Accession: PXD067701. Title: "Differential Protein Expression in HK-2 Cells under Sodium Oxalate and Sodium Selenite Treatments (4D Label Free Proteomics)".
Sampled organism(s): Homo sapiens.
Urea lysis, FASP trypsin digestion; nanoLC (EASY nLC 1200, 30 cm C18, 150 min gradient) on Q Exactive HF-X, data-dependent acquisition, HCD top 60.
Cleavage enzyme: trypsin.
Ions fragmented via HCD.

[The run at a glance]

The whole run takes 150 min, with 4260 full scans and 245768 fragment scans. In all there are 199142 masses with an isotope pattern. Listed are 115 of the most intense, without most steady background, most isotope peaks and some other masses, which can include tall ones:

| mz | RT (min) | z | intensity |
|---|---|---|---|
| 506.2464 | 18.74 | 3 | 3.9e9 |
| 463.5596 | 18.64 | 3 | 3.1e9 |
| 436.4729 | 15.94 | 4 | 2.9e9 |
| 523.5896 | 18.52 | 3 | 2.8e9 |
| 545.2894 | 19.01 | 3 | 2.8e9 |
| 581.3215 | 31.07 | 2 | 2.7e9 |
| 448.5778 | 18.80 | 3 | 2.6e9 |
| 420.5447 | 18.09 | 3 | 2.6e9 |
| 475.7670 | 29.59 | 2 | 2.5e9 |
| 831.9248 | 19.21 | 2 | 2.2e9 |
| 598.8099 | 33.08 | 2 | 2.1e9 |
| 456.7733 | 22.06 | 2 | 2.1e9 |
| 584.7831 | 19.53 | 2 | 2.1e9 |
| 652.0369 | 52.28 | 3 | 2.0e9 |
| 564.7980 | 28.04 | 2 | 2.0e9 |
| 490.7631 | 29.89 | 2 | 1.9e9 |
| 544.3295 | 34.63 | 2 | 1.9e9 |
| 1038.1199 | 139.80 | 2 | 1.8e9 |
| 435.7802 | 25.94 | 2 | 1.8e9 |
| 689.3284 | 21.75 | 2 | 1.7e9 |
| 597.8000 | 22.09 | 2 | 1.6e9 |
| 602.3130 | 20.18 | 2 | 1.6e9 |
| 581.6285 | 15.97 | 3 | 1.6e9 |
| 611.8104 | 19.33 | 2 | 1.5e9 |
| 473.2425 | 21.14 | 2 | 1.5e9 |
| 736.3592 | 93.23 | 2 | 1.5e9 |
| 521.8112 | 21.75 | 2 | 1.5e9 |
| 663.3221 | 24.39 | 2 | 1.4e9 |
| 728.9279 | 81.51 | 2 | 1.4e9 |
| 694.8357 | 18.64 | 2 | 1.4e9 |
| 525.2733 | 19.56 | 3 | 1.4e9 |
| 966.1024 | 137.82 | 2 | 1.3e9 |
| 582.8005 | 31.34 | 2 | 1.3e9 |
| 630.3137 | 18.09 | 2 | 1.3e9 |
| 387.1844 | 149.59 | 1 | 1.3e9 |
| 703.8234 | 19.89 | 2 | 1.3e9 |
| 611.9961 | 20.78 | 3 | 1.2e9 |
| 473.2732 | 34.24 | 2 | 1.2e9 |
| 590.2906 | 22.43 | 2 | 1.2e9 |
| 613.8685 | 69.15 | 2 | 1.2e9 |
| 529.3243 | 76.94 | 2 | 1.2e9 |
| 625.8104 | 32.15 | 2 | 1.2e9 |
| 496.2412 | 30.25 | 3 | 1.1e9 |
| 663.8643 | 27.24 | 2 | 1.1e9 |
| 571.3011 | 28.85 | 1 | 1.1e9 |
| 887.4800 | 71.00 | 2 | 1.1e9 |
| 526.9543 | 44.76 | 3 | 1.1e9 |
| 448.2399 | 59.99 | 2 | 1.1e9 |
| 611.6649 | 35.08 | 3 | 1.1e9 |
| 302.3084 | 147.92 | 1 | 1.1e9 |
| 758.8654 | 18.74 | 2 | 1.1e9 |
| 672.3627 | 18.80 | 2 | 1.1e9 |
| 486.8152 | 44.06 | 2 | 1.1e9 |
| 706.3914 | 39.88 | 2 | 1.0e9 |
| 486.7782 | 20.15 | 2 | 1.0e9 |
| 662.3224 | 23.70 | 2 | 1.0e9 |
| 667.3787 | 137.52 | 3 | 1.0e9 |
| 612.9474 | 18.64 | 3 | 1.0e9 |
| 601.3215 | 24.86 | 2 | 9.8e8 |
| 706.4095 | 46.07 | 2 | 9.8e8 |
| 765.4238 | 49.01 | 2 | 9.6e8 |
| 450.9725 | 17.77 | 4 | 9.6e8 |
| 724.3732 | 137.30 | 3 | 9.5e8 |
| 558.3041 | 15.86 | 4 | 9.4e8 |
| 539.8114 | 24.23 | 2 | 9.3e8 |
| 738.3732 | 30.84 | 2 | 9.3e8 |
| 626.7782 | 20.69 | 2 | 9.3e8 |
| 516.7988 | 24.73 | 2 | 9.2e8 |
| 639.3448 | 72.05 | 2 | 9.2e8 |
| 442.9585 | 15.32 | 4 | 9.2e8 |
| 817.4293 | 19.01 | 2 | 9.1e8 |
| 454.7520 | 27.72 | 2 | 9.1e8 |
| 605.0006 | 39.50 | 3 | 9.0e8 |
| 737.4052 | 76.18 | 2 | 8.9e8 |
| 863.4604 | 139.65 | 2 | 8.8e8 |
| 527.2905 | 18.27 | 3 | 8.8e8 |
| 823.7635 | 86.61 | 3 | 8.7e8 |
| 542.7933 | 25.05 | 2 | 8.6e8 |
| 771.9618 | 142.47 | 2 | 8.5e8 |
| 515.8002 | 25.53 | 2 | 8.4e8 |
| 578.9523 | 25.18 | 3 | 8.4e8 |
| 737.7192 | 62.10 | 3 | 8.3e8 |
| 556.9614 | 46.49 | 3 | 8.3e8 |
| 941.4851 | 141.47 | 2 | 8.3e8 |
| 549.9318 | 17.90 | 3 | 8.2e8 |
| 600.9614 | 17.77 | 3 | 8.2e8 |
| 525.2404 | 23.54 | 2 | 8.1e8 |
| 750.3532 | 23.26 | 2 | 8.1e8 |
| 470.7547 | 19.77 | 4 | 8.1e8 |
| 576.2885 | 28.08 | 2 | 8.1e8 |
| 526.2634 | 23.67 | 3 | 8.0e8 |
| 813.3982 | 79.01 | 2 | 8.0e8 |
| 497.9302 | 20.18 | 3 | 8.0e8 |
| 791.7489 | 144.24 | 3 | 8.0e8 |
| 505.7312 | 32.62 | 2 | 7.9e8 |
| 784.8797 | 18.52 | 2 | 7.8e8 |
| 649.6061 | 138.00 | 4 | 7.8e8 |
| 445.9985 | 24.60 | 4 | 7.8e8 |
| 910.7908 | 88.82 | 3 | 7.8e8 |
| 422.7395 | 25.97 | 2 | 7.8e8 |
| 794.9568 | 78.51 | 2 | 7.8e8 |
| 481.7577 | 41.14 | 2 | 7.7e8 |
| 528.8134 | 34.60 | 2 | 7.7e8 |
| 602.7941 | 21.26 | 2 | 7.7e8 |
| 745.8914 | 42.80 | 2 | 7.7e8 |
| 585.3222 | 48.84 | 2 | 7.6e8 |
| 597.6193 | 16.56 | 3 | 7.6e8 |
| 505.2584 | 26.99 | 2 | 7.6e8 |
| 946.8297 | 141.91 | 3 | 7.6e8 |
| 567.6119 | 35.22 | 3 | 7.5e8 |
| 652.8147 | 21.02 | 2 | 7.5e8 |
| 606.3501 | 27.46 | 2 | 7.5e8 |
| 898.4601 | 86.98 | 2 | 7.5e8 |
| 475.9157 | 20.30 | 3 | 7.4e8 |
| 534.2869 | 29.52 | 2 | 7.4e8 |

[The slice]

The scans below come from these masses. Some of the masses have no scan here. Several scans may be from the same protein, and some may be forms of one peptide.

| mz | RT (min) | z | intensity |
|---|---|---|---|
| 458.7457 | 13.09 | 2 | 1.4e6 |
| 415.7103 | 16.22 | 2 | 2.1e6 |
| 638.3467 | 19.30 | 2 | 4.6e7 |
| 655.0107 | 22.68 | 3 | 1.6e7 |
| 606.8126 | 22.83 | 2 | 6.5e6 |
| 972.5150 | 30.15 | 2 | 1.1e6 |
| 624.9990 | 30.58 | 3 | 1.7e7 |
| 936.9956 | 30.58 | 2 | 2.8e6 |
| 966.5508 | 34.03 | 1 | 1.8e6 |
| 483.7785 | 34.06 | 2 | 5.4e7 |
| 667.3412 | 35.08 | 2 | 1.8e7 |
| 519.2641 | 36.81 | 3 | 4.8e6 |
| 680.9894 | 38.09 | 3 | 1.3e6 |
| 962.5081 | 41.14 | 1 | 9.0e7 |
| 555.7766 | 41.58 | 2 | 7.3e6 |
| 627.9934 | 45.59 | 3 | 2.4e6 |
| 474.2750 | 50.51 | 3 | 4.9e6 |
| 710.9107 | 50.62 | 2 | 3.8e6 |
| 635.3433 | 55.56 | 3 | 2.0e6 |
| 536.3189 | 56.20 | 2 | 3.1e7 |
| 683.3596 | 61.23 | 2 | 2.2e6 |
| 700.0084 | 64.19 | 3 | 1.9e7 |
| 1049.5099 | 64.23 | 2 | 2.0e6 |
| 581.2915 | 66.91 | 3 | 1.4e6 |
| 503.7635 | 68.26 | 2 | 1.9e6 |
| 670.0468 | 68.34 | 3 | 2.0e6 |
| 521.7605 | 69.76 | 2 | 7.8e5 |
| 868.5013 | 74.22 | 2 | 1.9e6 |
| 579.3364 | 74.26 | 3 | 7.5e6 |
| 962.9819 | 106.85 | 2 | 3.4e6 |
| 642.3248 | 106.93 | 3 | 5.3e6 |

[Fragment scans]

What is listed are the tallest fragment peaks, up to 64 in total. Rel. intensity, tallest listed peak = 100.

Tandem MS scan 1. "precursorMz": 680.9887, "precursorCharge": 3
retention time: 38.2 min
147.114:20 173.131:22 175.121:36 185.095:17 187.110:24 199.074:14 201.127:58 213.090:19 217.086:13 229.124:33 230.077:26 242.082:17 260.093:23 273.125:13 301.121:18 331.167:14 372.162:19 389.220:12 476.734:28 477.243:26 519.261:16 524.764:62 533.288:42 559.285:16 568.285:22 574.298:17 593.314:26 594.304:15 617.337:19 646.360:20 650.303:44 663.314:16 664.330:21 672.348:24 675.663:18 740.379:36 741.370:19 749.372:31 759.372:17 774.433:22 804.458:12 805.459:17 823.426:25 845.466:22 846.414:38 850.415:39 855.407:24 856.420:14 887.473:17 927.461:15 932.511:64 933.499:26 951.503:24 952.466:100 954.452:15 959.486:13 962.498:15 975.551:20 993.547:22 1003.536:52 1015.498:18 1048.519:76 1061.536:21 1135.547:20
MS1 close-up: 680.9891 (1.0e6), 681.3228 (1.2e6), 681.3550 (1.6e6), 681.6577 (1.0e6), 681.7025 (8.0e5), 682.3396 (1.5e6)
Annotated peaks: y1 = 147.114, y4 = 389.220, y6 = 593.314, y7 = 740.379, y8 = 855.407, y9 = 952.466, y9^2 = 476.734, b3 = 230.077, b4 = 301.121, b5 = 372.162, y5-NH3 = 519.261, a4 = 273.125
Candidate peptides:
#1 GGDAATTVNNSTPDFGFGGQK (90%)

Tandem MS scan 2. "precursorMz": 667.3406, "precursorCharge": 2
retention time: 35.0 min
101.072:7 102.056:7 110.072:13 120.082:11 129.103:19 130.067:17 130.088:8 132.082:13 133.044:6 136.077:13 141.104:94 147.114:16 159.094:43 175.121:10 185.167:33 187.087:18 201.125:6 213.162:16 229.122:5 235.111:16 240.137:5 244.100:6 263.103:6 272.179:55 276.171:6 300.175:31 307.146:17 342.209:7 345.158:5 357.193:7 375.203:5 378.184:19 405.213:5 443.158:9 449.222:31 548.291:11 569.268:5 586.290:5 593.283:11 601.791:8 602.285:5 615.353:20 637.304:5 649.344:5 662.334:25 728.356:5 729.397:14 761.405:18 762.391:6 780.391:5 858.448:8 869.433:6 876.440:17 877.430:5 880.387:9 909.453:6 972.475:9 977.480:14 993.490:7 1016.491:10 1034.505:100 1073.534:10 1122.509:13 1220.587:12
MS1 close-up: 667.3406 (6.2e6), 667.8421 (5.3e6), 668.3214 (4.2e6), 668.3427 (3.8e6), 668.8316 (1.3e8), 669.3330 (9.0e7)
Annotated peaks: y1 = 147.114, y2 = 307.146, y3 = 378.184, y4 = 449.222, y5 = 548.291, y6 = 662.334, y7 = 761.405, y8 = 876.440, y9 = 977.480, y10 = 1034.505, y11 = 1220.587, b2 = 300.175, b3 = 357.193, y1-H2O = 129.103, y1-NH3 = 130.088, y10-H2O = 1016.491, y11-H2O^2 = 601.791, y11-NH3^2 = 602.285, a2 = 272.179, WGT internal = 345.158, imm C(cam) = 133.044, imm W = 159.094
Candidate peptides:
#1 IWGTDVNVAAC[+57.0215]K (99%)

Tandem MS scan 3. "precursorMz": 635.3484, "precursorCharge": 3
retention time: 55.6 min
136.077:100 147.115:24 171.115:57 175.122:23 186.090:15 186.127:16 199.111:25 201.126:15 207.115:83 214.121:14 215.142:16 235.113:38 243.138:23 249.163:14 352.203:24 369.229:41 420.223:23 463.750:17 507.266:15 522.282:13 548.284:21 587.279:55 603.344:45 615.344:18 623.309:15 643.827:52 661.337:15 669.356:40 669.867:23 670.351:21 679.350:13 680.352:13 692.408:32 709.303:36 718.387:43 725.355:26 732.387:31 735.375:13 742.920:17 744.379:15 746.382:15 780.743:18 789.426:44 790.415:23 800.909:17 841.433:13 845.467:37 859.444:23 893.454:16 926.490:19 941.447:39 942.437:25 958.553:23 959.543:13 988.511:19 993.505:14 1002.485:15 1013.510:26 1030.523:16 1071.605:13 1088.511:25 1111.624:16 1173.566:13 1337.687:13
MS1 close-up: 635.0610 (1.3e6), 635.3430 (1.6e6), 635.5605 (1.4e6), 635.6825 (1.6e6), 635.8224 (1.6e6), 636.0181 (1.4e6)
Annotated peaks: y1 = 175.122, y3 = 369.229, y5 = 603.344, y6 = 732.387, y7 = 845.467, y8 = 958.553, y12^2 = 692.408, y13^2 = 742.920, b2 = 235.113, y3-NH3 = 352.203, a2 = 207.115
Candidate peptides:
#1 SFGQTPSQLLIEPHPPR (90%)

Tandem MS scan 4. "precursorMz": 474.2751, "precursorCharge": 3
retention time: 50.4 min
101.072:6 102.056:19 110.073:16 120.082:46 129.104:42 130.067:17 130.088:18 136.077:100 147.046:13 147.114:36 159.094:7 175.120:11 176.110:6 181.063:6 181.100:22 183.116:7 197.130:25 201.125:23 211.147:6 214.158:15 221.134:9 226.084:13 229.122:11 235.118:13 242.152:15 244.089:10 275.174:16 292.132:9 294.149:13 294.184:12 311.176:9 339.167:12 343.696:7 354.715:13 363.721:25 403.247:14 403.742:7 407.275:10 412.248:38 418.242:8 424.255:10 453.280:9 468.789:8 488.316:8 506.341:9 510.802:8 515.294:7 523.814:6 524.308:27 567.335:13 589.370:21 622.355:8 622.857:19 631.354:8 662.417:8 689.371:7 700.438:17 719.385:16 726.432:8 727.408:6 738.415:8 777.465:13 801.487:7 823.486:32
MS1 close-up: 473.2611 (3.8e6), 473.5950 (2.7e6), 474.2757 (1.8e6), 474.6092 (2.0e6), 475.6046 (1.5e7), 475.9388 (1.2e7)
Annotated peaks: y1 = 175.120, y4 = 488.316, y5 = 589.370, y6 = 726.432, y6^2 = 363.721, y7 = 823.486, y7^2 = 412.248, y8^2 = 468.789, y6-H2O^2 = 354.715, y7-H2O^2 = 403.247, y9-H2O^2 = 523.814, y9-NH3^2 = 524.308, b2-H2O = 226.084, b3-H2O = 339.167, a1 = 102.056, imm Q = 101.072, imm H = 110.073
Candidate peptides:
#1 ENIQLPHTLLSR (99%)

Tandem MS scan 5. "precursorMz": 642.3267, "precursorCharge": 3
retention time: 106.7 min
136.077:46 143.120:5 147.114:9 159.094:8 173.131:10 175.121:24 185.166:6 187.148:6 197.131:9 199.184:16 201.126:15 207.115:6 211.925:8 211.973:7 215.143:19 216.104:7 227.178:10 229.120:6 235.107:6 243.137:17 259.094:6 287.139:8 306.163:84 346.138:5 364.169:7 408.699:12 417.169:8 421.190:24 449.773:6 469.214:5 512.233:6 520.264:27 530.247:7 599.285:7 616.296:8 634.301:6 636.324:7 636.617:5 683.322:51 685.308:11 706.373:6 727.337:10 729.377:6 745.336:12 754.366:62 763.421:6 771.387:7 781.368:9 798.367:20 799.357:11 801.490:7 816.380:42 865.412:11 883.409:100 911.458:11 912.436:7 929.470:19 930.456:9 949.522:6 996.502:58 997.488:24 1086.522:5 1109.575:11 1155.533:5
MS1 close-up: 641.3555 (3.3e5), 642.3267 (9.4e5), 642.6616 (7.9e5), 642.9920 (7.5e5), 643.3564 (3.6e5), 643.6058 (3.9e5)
Annotated peaks: y1 = 175.121, y2 = 306.163, y3 = 421.190, y4 = 520.264, y5 = 683.322, y6 = 754.366, y7 = 883.409, y8 = 996.502, y9 = 1109.575, b2 = 201.126, b5 = 530.247, b7 = 745.336, b8 = 816.380, b9 = 929.470, y7-H2O = 865.412, b5-H2O = 512.233, b6-H2O = 599.285, b7-H2O = 727.337, b8-H2O = 798.367, b8-NH3 = 799.357, b9-H2O = 911.458, b9-NH3 = 912.436, a2 = 173.131, prec-H2O^3 = 636.324, LI-CO internal = 199.184, IE-CO internal = 215.143, LI internal = 227.178, IE internal = 243.137, EE internal = 259.094, ASQ internal = 287.139, SEEA internal = 417.169, imm Y = 136.077
Candidate peptides:
#1 LSEEASQALIEAYVDMR (99%)

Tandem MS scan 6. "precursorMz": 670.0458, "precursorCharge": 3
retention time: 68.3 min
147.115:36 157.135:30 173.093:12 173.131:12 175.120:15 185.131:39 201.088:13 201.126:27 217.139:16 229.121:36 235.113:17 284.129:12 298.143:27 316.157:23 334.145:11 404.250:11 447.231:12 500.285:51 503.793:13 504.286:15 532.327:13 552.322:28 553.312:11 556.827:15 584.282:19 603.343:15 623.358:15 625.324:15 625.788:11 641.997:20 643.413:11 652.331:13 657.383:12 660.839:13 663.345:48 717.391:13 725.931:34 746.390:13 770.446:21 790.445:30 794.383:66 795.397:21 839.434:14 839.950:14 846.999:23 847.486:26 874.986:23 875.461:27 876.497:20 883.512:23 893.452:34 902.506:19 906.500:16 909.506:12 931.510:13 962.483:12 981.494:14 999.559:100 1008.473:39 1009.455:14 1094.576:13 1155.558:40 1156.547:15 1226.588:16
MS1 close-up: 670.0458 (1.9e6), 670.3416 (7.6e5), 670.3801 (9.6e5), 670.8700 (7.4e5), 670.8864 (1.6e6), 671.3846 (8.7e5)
Annotated peaks: y1 = 147.115, y11^2 = 657.383, y12^2 = 725.931, y13^2 = 790.445, y14^2 = 846.999, b3 = 316.157, b14^2 = 839.434, b16^2 = 931.510, y12-NH3^2 = 717.391, b3-H2O = 298.143
Candidate peptides:
#1 DSILEHQIQVRPFNALK (70%)

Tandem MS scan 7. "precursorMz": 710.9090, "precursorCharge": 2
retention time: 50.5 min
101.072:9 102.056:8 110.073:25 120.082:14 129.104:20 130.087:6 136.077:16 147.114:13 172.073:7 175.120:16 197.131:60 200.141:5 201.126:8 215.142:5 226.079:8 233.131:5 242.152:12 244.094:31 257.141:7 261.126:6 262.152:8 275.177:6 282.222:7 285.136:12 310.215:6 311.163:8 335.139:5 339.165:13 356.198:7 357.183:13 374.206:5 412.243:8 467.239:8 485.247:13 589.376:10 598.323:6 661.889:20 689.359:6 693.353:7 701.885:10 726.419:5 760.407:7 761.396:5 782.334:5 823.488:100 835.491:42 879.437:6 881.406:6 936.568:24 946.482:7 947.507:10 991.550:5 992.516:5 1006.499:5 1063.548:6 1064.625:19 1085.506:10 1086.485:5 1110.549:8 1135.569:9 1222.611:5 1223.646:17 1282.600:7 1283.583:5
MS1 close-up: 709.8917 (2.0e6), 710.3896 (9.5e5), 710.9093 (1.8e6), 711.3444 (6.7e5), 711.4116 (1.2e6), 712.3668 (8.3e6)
The same neutral mass as scan 4, at another charge and at about the same time. Recurring here: that scan's y1, y5, y6, y7 and y7^2.
Annotated peaks: y1 = 175.120, y2 = 262.152, y5 = 589.376, y6 = 726.419, y7 = 823.488, y7^2 = 412.243, y8 = 936.568, y9 = 1064.625, b2 = 244.094, b3 = 357.183, b4 = 485.247, b5 = 598.323, b8^2 = 467.239, b2-H2O = 226.079, b3-H2O = 339.165, a1 = 102.056, prec-H2O^2 = 701.885, imm Q = 101.072, imm H = 110.073
Candidate peptides:
#1 ENIQLPHTLLSR (99%)

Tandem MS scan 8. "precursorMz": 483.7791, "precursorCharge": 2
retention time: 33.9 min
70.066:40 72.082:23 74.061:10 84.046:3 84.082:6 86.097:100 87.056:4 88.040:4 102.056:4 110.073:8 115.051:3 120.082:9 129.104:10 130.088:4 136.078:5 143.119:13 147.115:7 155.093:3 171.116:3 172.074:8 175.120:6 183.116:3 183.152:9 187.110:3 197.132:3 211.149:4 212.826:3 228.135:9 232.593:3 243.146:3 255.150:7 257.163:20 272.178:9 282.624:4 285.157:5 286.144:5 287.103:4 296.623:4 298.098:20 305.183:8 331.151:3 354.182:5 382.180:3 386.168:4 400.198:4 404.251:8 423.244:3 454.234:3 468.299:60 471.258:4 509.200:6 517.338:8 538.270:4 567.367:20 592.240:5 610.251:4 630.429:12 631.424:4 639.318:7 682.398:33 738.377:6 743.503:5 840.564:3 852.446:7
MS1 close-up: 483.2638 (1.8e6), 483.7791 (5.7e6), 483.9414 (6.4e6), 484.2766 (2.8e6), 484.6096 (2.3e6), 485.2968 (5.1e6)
Annotated peaks: y1 = 175.120, y2 = 272.178, y4 = 468.299, y5 = 567.367, y6 = 682.398, b2 = 115.051, b3 = 172.074, b4 = 285.157, y2-NH3 = 255.150, b5-H2O = 382.180, a2 = 87.056, a4 = 257.163, GI-CO internal = 143.119, GI internal = 171.116, VP internal = 197.132, GGI internal = 228.135, GID internal = 286.144, imm P = 70.066, imm V = 72.082, imm L/I = 86.097, imm D = 88.040
Candidate peptides:
#1 GGGIDVPVPR (99%)

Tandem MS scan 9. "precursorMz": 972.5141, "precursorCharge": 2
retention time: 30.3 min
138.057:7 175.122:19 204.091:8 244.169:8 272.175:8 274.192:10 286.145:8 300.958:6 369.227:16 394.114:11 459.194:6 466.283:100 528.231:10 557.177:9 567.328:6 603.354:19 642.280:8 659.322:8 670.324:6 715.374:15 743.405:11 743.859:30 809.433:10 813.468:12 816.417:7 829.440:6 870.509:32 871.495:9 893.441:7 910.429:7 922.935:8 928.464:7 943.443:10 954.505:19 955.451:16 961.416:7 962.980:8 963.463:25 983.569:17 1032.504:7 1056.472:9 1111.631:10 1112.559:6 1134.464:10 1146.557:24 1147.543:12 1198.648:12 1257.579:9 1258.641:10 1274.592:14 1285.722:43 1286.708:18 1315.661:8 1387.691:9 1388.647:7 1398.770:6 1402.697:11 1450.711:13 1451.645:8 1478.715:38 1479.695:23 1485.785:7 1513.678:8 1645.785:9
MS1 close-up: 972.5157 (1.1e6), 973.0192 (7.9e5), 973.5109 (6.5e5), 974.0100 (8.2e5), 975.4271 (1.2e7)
Annotated peaks: y1 = 175.122, y2 = 272.175, y3 = 369.227, y4 = 466.283, y7 = 813.468, y8 = 870.509, y9 = 983.569, y10 = 1111.631, y11 = 1198.648, y12 = 1285.722, y13 = 1398.770, y14 = 1485.785, y14^2 = 743.405, y16^2 = 829.440, b10 = 961.416, b15 = 1478.715, y18-NH3^2 = 928.464, b7-NH3 = 642.280, b11-H2O = 1056.472, a15 = 1450.711
Candidate peptides:
#1 ASQGDSISSQLGPIHPPPR (99%)

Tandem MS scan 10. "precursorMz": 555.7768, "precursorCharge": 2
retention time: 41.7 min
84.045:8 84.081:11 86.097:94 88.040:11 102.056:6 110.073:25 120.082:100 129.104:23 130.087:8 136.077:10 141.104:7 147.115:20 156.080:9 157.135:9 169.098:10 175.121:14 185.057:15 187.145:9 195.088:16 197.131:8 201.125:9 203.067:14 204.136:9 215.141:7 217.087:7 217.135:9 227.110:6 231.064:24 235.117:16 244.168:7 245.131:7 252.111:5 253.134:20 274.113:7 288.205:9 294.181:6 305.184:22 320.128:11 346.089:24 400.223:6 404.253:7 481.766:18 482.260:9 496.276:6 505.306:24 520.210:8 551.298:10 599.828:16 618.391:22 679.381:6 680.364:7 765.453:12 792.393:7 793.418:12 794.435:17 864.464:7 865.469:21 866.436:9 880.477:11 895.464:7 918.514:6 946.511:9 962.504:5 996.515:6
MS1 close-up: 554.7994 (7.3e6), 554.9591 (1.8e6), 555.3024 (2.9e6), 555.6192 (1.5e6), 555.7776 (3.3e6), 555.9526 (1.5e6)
Annotated peaks: y1 = 147.115, y2 = 204.136, y3 = 305.184, y4 = 404.253, y5 = 505.306, y6 = 618.391, y7 = 765.453, y8 = 880.477, b2 = 231.064, b3 = 346.089, y1-H2O = 129.104, y1-NH3 = 130.087, a1 = 88.040, a2 = 203.067, LT-CO internal = 187.145, LT-H2O internal = 197.131, TV internal = 201.125, LT internal = 215.141, imm K-NH3 = 84.081, imm L/I = 86.097, imm F = 120.082
Candidate peptides:
#1 DDDFLTVTGK (99%)

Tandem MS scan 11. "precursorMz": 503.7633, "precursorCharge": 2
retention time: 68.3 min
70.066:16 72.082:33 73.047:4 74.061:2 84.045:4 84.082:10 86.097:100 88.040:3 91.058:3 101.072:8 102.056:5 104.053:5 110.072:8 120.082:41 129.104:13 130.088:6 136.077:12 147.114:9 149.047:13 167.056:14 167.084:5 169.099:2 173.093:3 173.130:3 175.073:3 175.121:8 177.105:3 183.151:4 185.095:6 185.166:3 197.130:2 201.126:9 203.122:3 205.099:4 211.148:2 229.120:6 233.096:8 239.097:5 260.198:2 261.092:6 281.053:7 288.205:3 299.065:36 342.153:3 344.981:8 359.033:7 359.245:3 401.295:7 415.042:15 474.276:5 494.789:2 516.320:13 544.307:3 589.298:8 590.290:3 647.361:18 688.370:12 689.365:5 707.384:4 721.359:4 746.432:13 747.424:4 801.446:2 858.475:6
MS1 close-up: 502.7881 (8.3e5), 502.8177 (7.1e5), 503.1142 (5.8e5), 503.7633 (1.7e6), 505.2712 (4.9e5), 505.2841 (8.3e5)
Annotated peaks: y1 = 175.121, y2 = 288.205, y3 = 401.295, y4 = 516.320, y5 = 647.361, y6 = 746.432, b2 = 261.092, b3-H2O = 342.153, a1 = 102.056, a2 = 233.096, imm V = 72.082, imm E-H2O = 84.045, imm L/I = 86.097, imm D = 88.040, imm M = 104.053
Candidate peptides:
#1 EMVMDILR (80%)

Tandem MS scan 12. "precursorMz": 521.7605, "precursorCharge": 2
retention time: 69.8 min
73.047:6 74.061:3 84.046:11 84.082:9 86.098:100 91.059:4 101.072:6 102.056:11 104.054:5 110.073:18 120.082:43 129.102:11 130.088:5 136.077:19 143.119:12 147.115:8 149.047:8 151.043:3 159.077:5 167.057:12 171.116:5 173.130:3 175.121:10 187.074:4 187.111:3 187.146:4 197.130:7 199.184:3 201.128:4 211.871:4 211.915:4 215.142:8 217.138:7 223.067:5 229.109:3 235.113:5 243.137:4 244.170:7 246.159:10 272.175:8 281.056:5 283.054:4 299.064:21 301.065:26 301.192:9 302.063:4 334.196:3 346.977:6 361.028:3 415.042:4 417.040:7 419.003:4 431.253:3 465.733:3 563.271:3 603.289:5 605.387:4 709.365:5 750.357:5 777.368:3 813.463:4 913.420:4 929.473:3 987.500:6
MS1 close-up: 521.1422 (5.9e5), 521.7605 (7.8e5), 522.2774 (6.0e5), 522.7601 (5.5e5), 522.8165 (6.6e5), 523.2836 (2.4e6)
Annotated peaks: y1 = 147.115, y3 = 301.192, y6 = 709.365, b2 = 187.074, y1-H2O = 129.102, y1-NH3 = 130.088, y2-NH3 = 187.111, a2 = 159.077, imm K-NH3 = 84.082, imm F = 120.082
Candidate peptides:
#1 DAFFNFPGK (25%)

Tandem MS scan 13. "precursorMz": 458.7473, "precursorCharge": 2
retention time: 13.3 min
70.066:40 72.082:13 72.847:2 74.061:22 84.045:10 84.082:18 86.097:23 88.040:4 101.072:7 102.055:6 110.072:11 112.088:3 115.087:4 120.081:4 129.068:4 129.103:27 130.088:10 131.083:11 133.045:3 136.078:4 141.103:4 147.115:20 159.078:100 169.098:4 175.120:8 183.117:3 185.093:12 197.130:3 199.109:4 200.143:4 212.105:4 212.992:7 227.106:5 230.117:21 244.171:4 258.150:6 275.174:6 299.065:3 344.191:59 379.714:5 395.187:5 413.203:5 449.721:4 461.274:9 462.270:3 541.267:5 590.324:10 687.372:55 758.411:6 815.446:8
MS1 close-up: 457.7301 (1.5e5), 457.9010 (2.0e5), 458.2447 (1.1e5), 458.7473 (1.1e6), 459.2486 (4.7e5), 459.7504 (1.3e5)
Annotated peaks: y1 = 147.115, y2 = 275.174, y4 = 461.274, y5 = 590.324, y6 = 687.372, y6^2 = 344.191, y7 = 758.411, y7^2 = 379.714, y8 = 815.446, b2 = 159.078, b3 = 230.117, y1-H2O = 129.103, y1-NH3 = 130.088, y2-NH3 = 258.150, b3-H2O = 212.105, a1 = 74.061, a2 = 131.083, GA internal = 129.068, AP-CO internal = 141.103, AP internal = 169.098, PE-CO internal = 199.109, PE internal = 227.106, PESVQ internal = 541.267, imm P = 70.066, imm V = 72.082, imm E-H2O = 84.045, imm K-NH3 = 84.082, imm Q = 101.072, imm E = 102.055
Candidate peptides:
#1 TGAPESVQK (99%)

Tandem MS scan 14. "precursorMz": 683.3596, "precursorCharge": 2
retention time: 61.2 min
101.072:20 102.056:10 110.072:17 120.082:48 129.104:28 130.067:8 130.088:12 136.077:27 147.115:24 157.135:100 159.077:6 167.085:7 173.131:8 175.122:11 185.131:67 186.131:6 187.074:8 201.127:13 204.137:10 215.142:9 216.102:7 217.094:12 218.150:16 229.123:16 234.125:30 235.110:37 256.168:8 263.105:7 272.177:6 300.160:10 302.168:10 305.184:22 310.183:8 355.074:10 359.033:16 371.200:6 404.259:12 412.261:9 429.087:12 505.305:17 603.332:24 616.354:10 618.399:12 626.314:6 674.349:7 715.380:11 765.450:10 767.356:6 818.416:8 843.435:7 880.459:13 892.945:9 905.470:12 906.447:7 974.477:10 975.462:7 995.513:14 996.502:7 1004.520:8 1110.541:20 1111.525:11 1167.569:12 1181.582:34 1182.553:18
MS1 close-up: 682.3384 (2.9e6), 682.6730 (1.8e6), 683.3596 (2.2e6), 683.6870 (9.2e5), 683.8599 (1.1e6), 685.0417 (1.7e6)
Relative to scan 10, this peptide measures about 255.17 Da heavier. The peaks in common include scan 10's y1, y2, y3, y4, y5 and y7.
Annotated peaks: y1 = 147.115, y2 = 204.137, y3 = 305.184, y4 = 404.259, y5 = 505.305, y7 = 765.450, y9 = 995.513, y10 = 1110.541, y11 = 1181.582, b2 = 185.131, b3 = 256.168, b4 = 371.200, y1-H2O = 129.104, y1-NH3 = 130.088, a2 = 157.135, prec-H2O^2 = 674.349, LAD internal = 300.160, imm F = 120.082
Candidate peptides:
#1 ALADDDFLTVTGK (99%)

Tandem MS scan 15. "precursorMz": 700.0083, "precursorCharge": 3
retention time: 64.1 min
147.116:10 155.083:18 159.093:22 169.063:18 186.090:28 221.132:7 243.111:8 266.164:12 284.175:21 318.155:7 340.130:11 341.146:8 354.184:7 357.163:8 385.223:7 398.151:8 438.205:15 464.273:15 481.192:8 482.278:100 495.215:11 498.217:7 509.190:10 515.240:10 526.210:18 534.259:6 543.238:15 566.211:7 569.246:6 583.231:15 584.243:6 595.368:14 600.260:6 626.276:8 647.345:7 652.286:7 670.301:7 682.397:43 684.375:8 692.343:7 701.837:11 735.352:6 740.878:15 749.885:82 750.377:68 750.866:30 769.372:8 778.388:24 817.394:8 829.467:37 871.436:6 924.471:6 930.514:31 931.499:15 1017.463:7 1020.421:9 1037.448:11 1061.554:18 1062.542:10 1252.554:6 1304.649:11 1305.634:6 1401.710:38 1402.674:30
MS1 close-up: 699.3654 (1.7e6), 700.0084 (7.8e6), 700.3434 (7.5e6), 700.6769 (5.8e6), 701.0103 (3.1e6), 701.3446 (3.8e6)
Annotated peaks: y1 = 147.116, y2 = 284.175, y3 = 385.223, y4 = 482.278, y5 = 595.368, y6 = 682.397, y7 = 829.467, y8 = 930.514, y9 = 1061.554, y12 = 1304.649, y13 = 1401.710, y14^2 = 749.885, y15^2 = 778.388, y16^2 = 871.436, b2 = 186.090, b3 = 243.111, b4 = 357.163, b5 = 543.238, b6 = 600.260, b11 = 1037.448, y2-H2O = 266.164, y4-H2O = 464.273, y13-H2O^2 = 692.343, y14-H2O^2 = 740.878, y15-H2O^2 = 769.372, b2-NH3 = 169.063, b4-NH3 = 340.130, b5-NH3 = 526.210, b6-NH3 = 583.231, b11-NH3 = 1020.421, a5 = 515.240, GP internal = 155.083, PPGGE internal = 438.205, PPGGEM internal = 569.246, imm W = 159.093
Candidate peptides:
#1 GQGNWGPPGGEMTFSIPTHK (99%)

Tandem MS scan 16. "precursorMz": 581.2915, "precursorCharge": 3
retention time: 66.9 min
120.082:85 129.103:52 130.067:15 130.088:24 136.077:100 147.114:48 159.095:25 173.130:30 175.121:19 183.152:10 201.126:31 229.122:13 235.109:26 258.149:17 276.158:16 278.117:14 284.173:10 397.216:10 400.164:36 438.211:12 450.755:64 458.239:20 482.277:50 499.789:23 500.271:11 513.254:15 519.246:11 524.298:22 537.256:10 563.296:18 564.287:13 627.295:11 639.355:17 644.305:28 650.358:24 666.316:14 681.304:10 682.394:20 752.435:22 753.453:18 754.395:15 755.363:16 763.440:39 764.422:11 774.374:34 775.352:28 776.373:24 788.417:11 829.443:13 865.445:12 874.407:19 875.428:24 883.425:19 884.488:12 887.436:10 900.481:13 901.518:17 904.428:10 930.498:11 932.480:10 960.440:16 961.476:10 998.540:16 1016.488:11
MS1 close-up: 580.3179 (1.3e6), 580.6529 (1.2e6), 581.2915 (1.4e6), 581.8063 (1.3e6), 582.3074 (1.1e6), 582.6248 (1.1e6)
Relative to scan 15, this peptide measures about 356.15 Da lighter. Shared peaks include scan 15's y1, y2, y4, y6 and y8. Moved by the same mass: scan 15's b11 to 681.304 (b7 here).
Annotated peaks: y1 = 147.114, y2 = 284.173, y4 = 482.277, y6 = 682.394, y7 = 829.443, y8 = 930.498, b4 = 438.211, b7 = 681.304, y1-H2O = 129.103, y1-NH3 = 130.088, y12-NH3^2 = 644.305, imm F = 120.082, imm W = 159.095
Candidate peptides:
#1 WGPPGGEMTFSIPTHK (99%)

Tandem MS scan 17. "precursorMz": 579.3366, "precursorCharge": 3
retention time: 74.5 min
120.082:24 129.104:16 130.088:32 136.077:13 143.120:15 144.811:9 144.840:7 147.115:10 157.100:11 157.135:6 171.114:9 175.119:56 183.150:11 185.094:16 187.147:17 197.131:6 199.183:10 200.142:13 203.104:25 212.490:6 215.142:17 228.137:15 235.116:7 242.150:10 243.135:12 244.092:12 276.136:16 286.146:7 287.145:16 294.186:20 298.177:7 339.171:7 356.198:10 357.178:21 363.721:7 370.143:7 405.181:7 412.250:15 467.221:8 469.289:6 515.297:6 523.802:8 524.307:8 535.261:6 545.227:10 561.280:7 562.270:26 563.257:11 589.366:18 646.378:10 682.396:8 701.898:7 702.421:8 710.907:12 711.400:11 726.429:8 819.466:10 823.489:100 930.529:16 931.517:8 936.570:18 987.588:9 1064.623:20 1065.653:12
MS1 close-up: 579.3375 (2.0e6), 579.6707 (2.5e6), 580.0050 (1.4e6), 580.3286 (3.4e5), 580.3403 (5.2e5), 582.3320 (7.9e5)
Relative to scan 4, the neutral mass is about 315.18 Da heavier. The peaks in common include scan 4's y1, y5, y6, y6^2, y7 and y7^2.
Annotated peaks: y1 = 175.119, y5 = 589.366, y6 = 726.429, y6^2 = 363.721, y7 = 823.489, y7^2 = 412.250, y8 = 936.570, y9 = 1064.623, y11^2 = 646.378, y12^2 = 710.907, b2 = 203.104, y9-H2O^2 = 523.802, y9-NH3^2 = 524.307, y12-H2O^2 = 701.898, b2-H2O = 185.094, b3-H2O = 298.177, IEN-H2O internal = 339.171, NIQ internal = 356.198, IEN internal = 357.178
Candidate peptides:
#1 TTIENIQLPHTLLSR (99%)

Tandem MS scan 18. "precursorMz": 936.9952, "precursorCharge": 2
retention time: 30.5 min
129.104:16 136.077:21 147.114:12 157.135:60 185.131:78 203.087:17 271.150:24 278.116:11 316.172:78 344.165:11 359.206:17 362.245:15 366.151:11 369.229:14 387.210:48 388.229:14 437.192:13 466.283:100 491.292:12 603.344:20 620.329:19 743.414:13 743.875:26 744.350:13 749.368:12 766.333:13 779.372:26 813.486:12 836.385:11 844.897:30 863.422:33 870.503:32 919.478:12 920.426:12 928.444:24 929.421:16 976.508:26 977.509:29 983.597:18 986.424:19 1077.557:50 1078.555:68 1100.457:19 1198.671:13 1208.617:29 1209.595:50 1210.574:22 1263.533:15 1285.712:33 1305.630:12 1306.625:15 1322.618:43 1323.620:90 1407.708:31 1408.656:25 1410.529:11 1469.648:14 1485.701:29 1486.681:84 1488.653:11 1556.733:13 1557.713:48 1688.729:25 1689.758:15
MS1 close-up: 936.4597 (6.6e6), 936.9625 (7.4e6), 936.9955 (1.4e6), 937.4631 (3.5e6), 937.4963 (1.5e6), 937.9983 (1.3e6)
Compared with scan 9, this peptide measures about 71.04 Da lighter. Shared peaks include scan 9's y3, y4, y7, y8, y11, y12 and y14^2. Shifted by that mass: scan 9's b15 to 1407.708 (b14 here).
Annotated peaks: y3 = 369.229, y4 = 466.283, y5 = 603.344, y7 = 813.486, y8 = 870.503, y9 = 983.597, y11 = 1198.671, y12 = 1285.712, y14^2 = 743.414, b14 = 1407.708, b15-H2O^2 = 743.875
Candidate peptides:
#1 SQGDSISSQLGPIHPPPR (99%)

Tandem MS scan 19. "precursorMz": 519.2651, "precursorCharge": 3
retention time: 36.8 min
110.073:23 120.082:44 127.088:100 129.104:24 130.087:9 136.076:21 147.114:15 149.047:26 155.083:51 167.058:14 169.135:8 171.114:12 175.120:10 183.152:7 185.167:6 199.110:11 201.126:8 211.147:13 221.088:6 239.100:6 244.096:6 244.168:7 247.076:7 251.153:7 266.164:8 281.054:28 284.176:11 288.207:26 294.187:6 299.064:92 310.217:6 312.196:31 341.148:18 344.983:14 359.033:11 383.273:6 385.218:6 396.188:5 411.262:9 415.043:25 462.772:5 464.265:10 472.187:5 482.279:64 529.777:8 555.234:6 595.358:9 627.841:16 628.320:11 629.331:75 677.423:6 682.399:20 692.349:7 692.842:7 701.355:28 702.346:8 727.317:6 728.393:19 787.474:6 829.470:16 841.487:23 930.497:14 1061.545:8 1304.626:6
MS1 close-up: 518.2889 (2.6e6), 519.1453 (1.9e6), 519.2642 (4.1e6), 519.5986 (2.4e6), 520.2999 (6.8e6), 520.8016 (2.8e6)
Against scan 16, the neutral mass is about 186.08 Da lighter. Shared peaks include that scan's y1, y2, y4, y6 and y8.
Annotated peaks: y1 = 147.114, y2 = 284.176, y3 = 385.218, y4 = 482.279, y5 = 595.358, y6 = 682.399, y7 = 829.470, y8 = 930.497, y9 = 1061.545, y12 = 1304.626, y13^2 = 701.355, b2 = 155.083, b8 = 727.317, y1-H2O = 129.104, y1-NH3 = 130.087, y2-H2O = 266.164, y4-H2O = 464.265, y13-H2O^2 = 692.349, y13-NH3^2 = 692.842, a2 = 127.088, PT-CO internal = 171.114, IP-CO internal = 183.152, PT internal = 199.110, SI internal = 201.126, IP internal = 211.147, GGE internal = 244.096, IPT-H2O internal = 294.187, IPT internal = 312.196, PGGE internal = 341.148, imm H = 110.073, imm F = 120.082
Candidate peptides:
#1 GPPGGEMTFSIPTHK (99%)

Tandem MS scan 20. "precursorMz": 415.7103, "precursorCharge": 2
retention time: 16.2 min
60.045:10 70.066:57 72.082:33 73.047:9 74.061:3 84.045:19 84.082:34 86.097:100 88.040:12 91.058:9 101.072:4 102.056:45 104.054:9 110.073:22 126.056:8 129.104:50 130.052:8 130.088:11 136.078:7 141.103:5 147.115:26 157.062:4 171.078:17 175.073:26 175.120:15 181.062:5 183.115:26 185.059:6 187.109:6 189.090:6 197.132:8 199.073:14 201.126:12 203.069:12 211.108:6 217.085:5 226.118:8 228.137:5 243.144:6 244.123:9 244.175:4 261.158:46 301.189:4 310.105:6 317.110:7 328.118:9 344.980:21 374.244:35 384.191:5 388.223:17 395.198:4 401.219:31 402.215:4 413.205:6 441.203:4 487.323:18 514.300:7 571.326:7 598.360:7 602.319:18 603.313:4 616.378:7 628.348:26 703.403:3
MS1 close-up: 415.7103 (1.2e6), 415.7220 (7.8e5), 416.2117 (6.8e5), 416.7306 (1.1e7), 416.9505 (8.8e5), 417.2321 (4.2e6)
Annotated peaks: y1 = 175.120, y3 = 401.219, y4 = 514.300, y5 = 571.326, y6 = 628.348, b2 = 203.069, b4 = 317.110, y3-NH3 = 384.191, b2-H2O = 185.059, a1 = 88.040, a2 = 175.073, GGL internal = 228.137, imm S = 60.045, imm P = 70.066, imm E-H2O = 84.045, imm L/I = 86.097, imm E = 102.056
Candidate peptides:
#1 DSGGLPER (80%)

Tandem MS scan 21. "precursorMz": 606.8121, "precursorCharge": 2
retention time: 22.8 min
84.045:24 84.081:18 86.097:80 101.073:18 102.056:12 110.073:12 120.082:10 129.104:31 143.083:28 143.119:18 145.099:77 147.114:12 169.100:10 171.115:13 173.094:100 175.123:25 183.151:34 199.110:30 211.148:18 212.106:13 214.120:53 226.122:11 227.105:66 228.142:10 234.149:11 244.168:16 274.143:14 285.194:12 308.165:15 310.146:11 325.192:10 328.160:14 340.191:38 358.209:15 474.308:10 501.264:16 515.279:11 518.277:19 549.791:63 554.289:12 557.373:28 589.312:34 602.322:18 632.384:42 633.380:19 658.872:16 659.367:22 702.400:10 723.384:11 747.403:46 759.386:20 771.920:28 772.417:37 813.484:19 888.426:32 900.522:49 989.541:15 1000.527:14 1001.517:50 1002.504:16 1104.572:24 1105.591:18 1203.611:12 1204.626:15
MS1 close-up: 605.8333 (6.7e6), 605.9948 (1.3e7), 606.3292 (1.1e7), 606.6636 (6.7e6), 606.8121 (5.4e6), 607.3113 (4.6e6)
Annotated peaks: y1 = 147.114, y2 = 244.168, y3 = 358.209, y6 = 759.386, y7 = 888.426, y8 = 1001.517, y8^2 = 501.264, y9^2 = 549.791, b2 = 212.106, b3 = 325.192, y1-H2O = 129.104, y5-NH3^2 = 328.160, b3-NH3 = 308.165, PIE internal = 340.191, imm E-H2O = 84.045, imm K-NH3 = 84.081, imm L/I = 86.097, imm Q = 101.073, imm E = 102.056
Candidate peptides:
#1 NPIESQWNPK (99%)

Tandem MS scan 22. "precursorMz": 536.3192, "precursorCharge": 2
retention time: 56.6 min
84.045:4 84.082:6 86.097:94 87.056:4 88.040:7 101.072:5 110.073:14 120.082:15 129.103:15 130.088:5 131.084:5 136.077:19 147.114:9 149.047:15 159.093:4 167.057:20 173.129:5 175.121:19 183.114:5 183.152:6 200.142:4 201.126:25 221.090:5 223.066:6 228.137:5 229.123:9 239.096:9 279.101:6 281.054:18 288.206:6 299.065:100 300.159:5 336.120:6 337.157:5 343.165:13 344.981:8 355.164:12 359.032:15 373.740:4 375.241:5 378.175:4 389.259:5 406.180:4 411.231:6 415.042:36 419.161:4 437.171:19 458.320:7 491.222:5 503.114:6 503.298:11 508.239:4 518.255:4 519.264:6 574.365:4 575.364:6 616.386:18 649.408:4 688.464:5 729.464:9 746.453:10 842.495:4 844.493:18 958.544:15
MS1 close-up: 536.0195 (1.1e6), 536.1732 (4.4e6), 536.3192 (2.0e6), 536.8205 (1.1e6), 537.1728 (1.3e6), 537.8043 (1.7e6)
Annotated peaks: y1 = 175.121, y2 = 288.206, y3 = 375.241, y4 = 503.298, y5 = 616.386, y6 = 729.464, y7 = 844.493, y8 = 958.544, b2 = 228.137, b3 = 343.165, a2 = 200.142, imm Q-NH3 = 84.045, imm L/I = 86.097, imm N = 87.056, imm D = 88.040, imm Q = 101.072
Candidate peptides:
#1 INDLLQSLR (99%)

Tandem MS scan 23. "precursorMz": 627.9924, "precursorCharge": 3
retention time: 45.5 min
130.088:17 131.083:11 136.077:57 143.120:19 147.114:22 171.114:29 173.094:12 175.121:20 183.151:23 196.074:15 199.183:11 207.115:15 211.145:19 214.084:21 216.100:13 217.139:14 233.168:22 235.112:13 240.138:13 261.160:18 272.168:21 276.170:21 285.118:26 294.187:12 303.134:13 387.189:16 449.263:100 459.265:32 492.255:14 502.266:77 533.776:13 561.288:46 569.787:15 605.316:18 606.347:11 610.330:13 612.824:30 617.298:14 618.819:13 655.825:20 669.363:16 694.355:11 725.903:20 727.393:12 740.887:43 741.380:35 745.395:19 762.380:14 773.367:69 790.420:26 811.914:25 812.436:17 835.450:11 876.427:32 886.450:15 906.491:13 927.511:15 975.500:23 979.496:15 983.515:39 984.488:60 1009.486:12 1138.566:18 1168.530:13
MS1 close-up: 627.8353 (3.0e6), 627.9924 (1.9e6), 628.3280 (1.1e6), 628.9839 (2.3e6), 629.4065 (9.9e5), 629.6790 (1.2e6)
Annotated peaks: y1 = 175.121, y2 = 276.170, y4 = 502.266, y5 = 617.298, y6 = 745.395, y7 = 876.427, y8 = 975.500, y9 = 1138.566, y9^2 = 569.787, y10^2 = 605.316, y11^2 = 655.825, y13^2 = 740.887, y14^2 = 790.420, b4 = 303.134, y6-H2O = 727.393, b3-H2O = 214.084, b4-H2O = 285.118, imm Y = 136.077
Candidate peptides:
#1 GSSAVGLTAYVMKDPETR (99%)

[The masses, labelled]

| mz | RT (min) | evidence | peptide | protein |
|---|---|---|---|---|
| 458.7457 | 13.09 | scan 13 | TGAPESVQK | KHSRP |
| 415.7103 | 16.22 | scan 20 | DSGGLPER (uncertain) | KHSRP (or a close relative), if the peptide is right |
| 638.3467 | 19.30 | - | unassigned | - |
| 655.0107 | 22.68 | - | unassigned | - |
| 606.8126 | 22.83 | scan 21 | NPIESQWNPK | MCM4 |
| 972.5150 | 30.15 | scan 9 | ASQGDSISSQLGPIHPPPR | KHSRP |
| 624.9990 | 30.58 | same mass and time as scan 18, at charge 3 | SQGDSISSQLGPIHPPPR | KHSRP |
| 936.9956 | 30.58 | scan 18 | SQGDSISSQLGPIHPPPR | KHSRP |
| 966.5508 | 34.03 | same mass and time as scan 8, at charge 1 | GGGIDVPVPR | KHSRP |
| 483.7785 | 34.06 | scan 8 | GGGIDVPVPR | KHSRP |
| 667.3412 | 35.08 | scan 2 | IWGTDVNVAAC[+57.0215]K | MCM4 |
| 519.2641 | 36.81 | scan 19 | GPPGGEMTFSIPTHK | KHSRP |
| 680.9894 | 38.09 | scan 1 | GGDAATTVNNSTPDFGFGGQK | KHSRP |
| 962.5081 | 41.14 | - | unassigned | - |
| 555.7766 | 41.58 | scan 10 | DDDFLTVTGK | MCM4 |
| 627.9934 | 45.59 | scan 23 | GSSAVGLTAYVMKDPETR | MCM4 |
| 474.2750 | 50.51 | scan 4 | ENIQLPHTLLSR | MCM4 |
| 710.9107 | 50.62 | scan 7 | ENIQLPHTLLSR | MCM4 |
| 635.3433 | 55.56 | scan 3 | SFGQTPSQLLIEPHPPR | LRBA |
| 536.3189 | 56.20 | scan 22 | INDLLQSLR | KHSRP |
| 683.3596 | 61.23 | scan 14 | ALADDDFLTVTGK | MCM4 |
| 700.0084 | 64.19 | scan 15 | GQGNWGPPGGEMTFSIPTHK | KHSRP |
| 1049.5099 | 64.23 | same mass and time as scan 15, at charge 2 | GQGNWGPPGGEMTFSIPTHK | KHSRP |
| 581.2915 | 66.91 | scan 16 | WGPPGGEMTFSIPTHK | KHSRP |
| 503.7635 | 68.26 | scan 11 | EMVMDILR (uncertain) | KHSRP, if the peptide is right |
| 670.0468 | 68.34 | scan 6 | DSILEHQIQVRPFNALK (uncertain) | MCM4, if the peptide is right |
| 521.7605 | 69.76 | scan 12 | DAFFNFPGK (only a guess) | LRBA, if the peptide is right |
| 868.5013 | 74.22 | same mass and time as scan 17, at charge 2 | TTIENIQLPHTLLSR | MCM4 |
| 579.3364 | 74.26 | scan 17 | TTIENIQLPHTLLSR | MCM4 |
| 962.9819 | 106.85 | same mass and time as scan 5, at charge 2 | LSEEASQALIEAYVDMR | MCM4 |
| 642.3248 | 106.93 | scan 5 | LSEEASQALIEAYVDMR | MCM4 |

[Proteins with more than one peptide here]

- Scans 1, 8, 9, 13, 15, 16, 18, 19 and 22: 9 peptides of Far upstream element-binding protein 2 (KHSRP, Q92945). These scans cover residues 89-109, 124-142, 195-203, 322-331, 386-394 and 416-435 of its 711 residues. Scans 11 and 20 may belong here too.
- Scans 2, 4, 5, 7, 10, 14, 17, 21 and 23: 8 peptides of DNA replication licensing factor MCM4 (MCM4, P33991). These scans cover residues 152-163, 537-554, 618-627, 629-643, 702-718 and 846-858 of its 863 residues. Scan 6 may belong here too.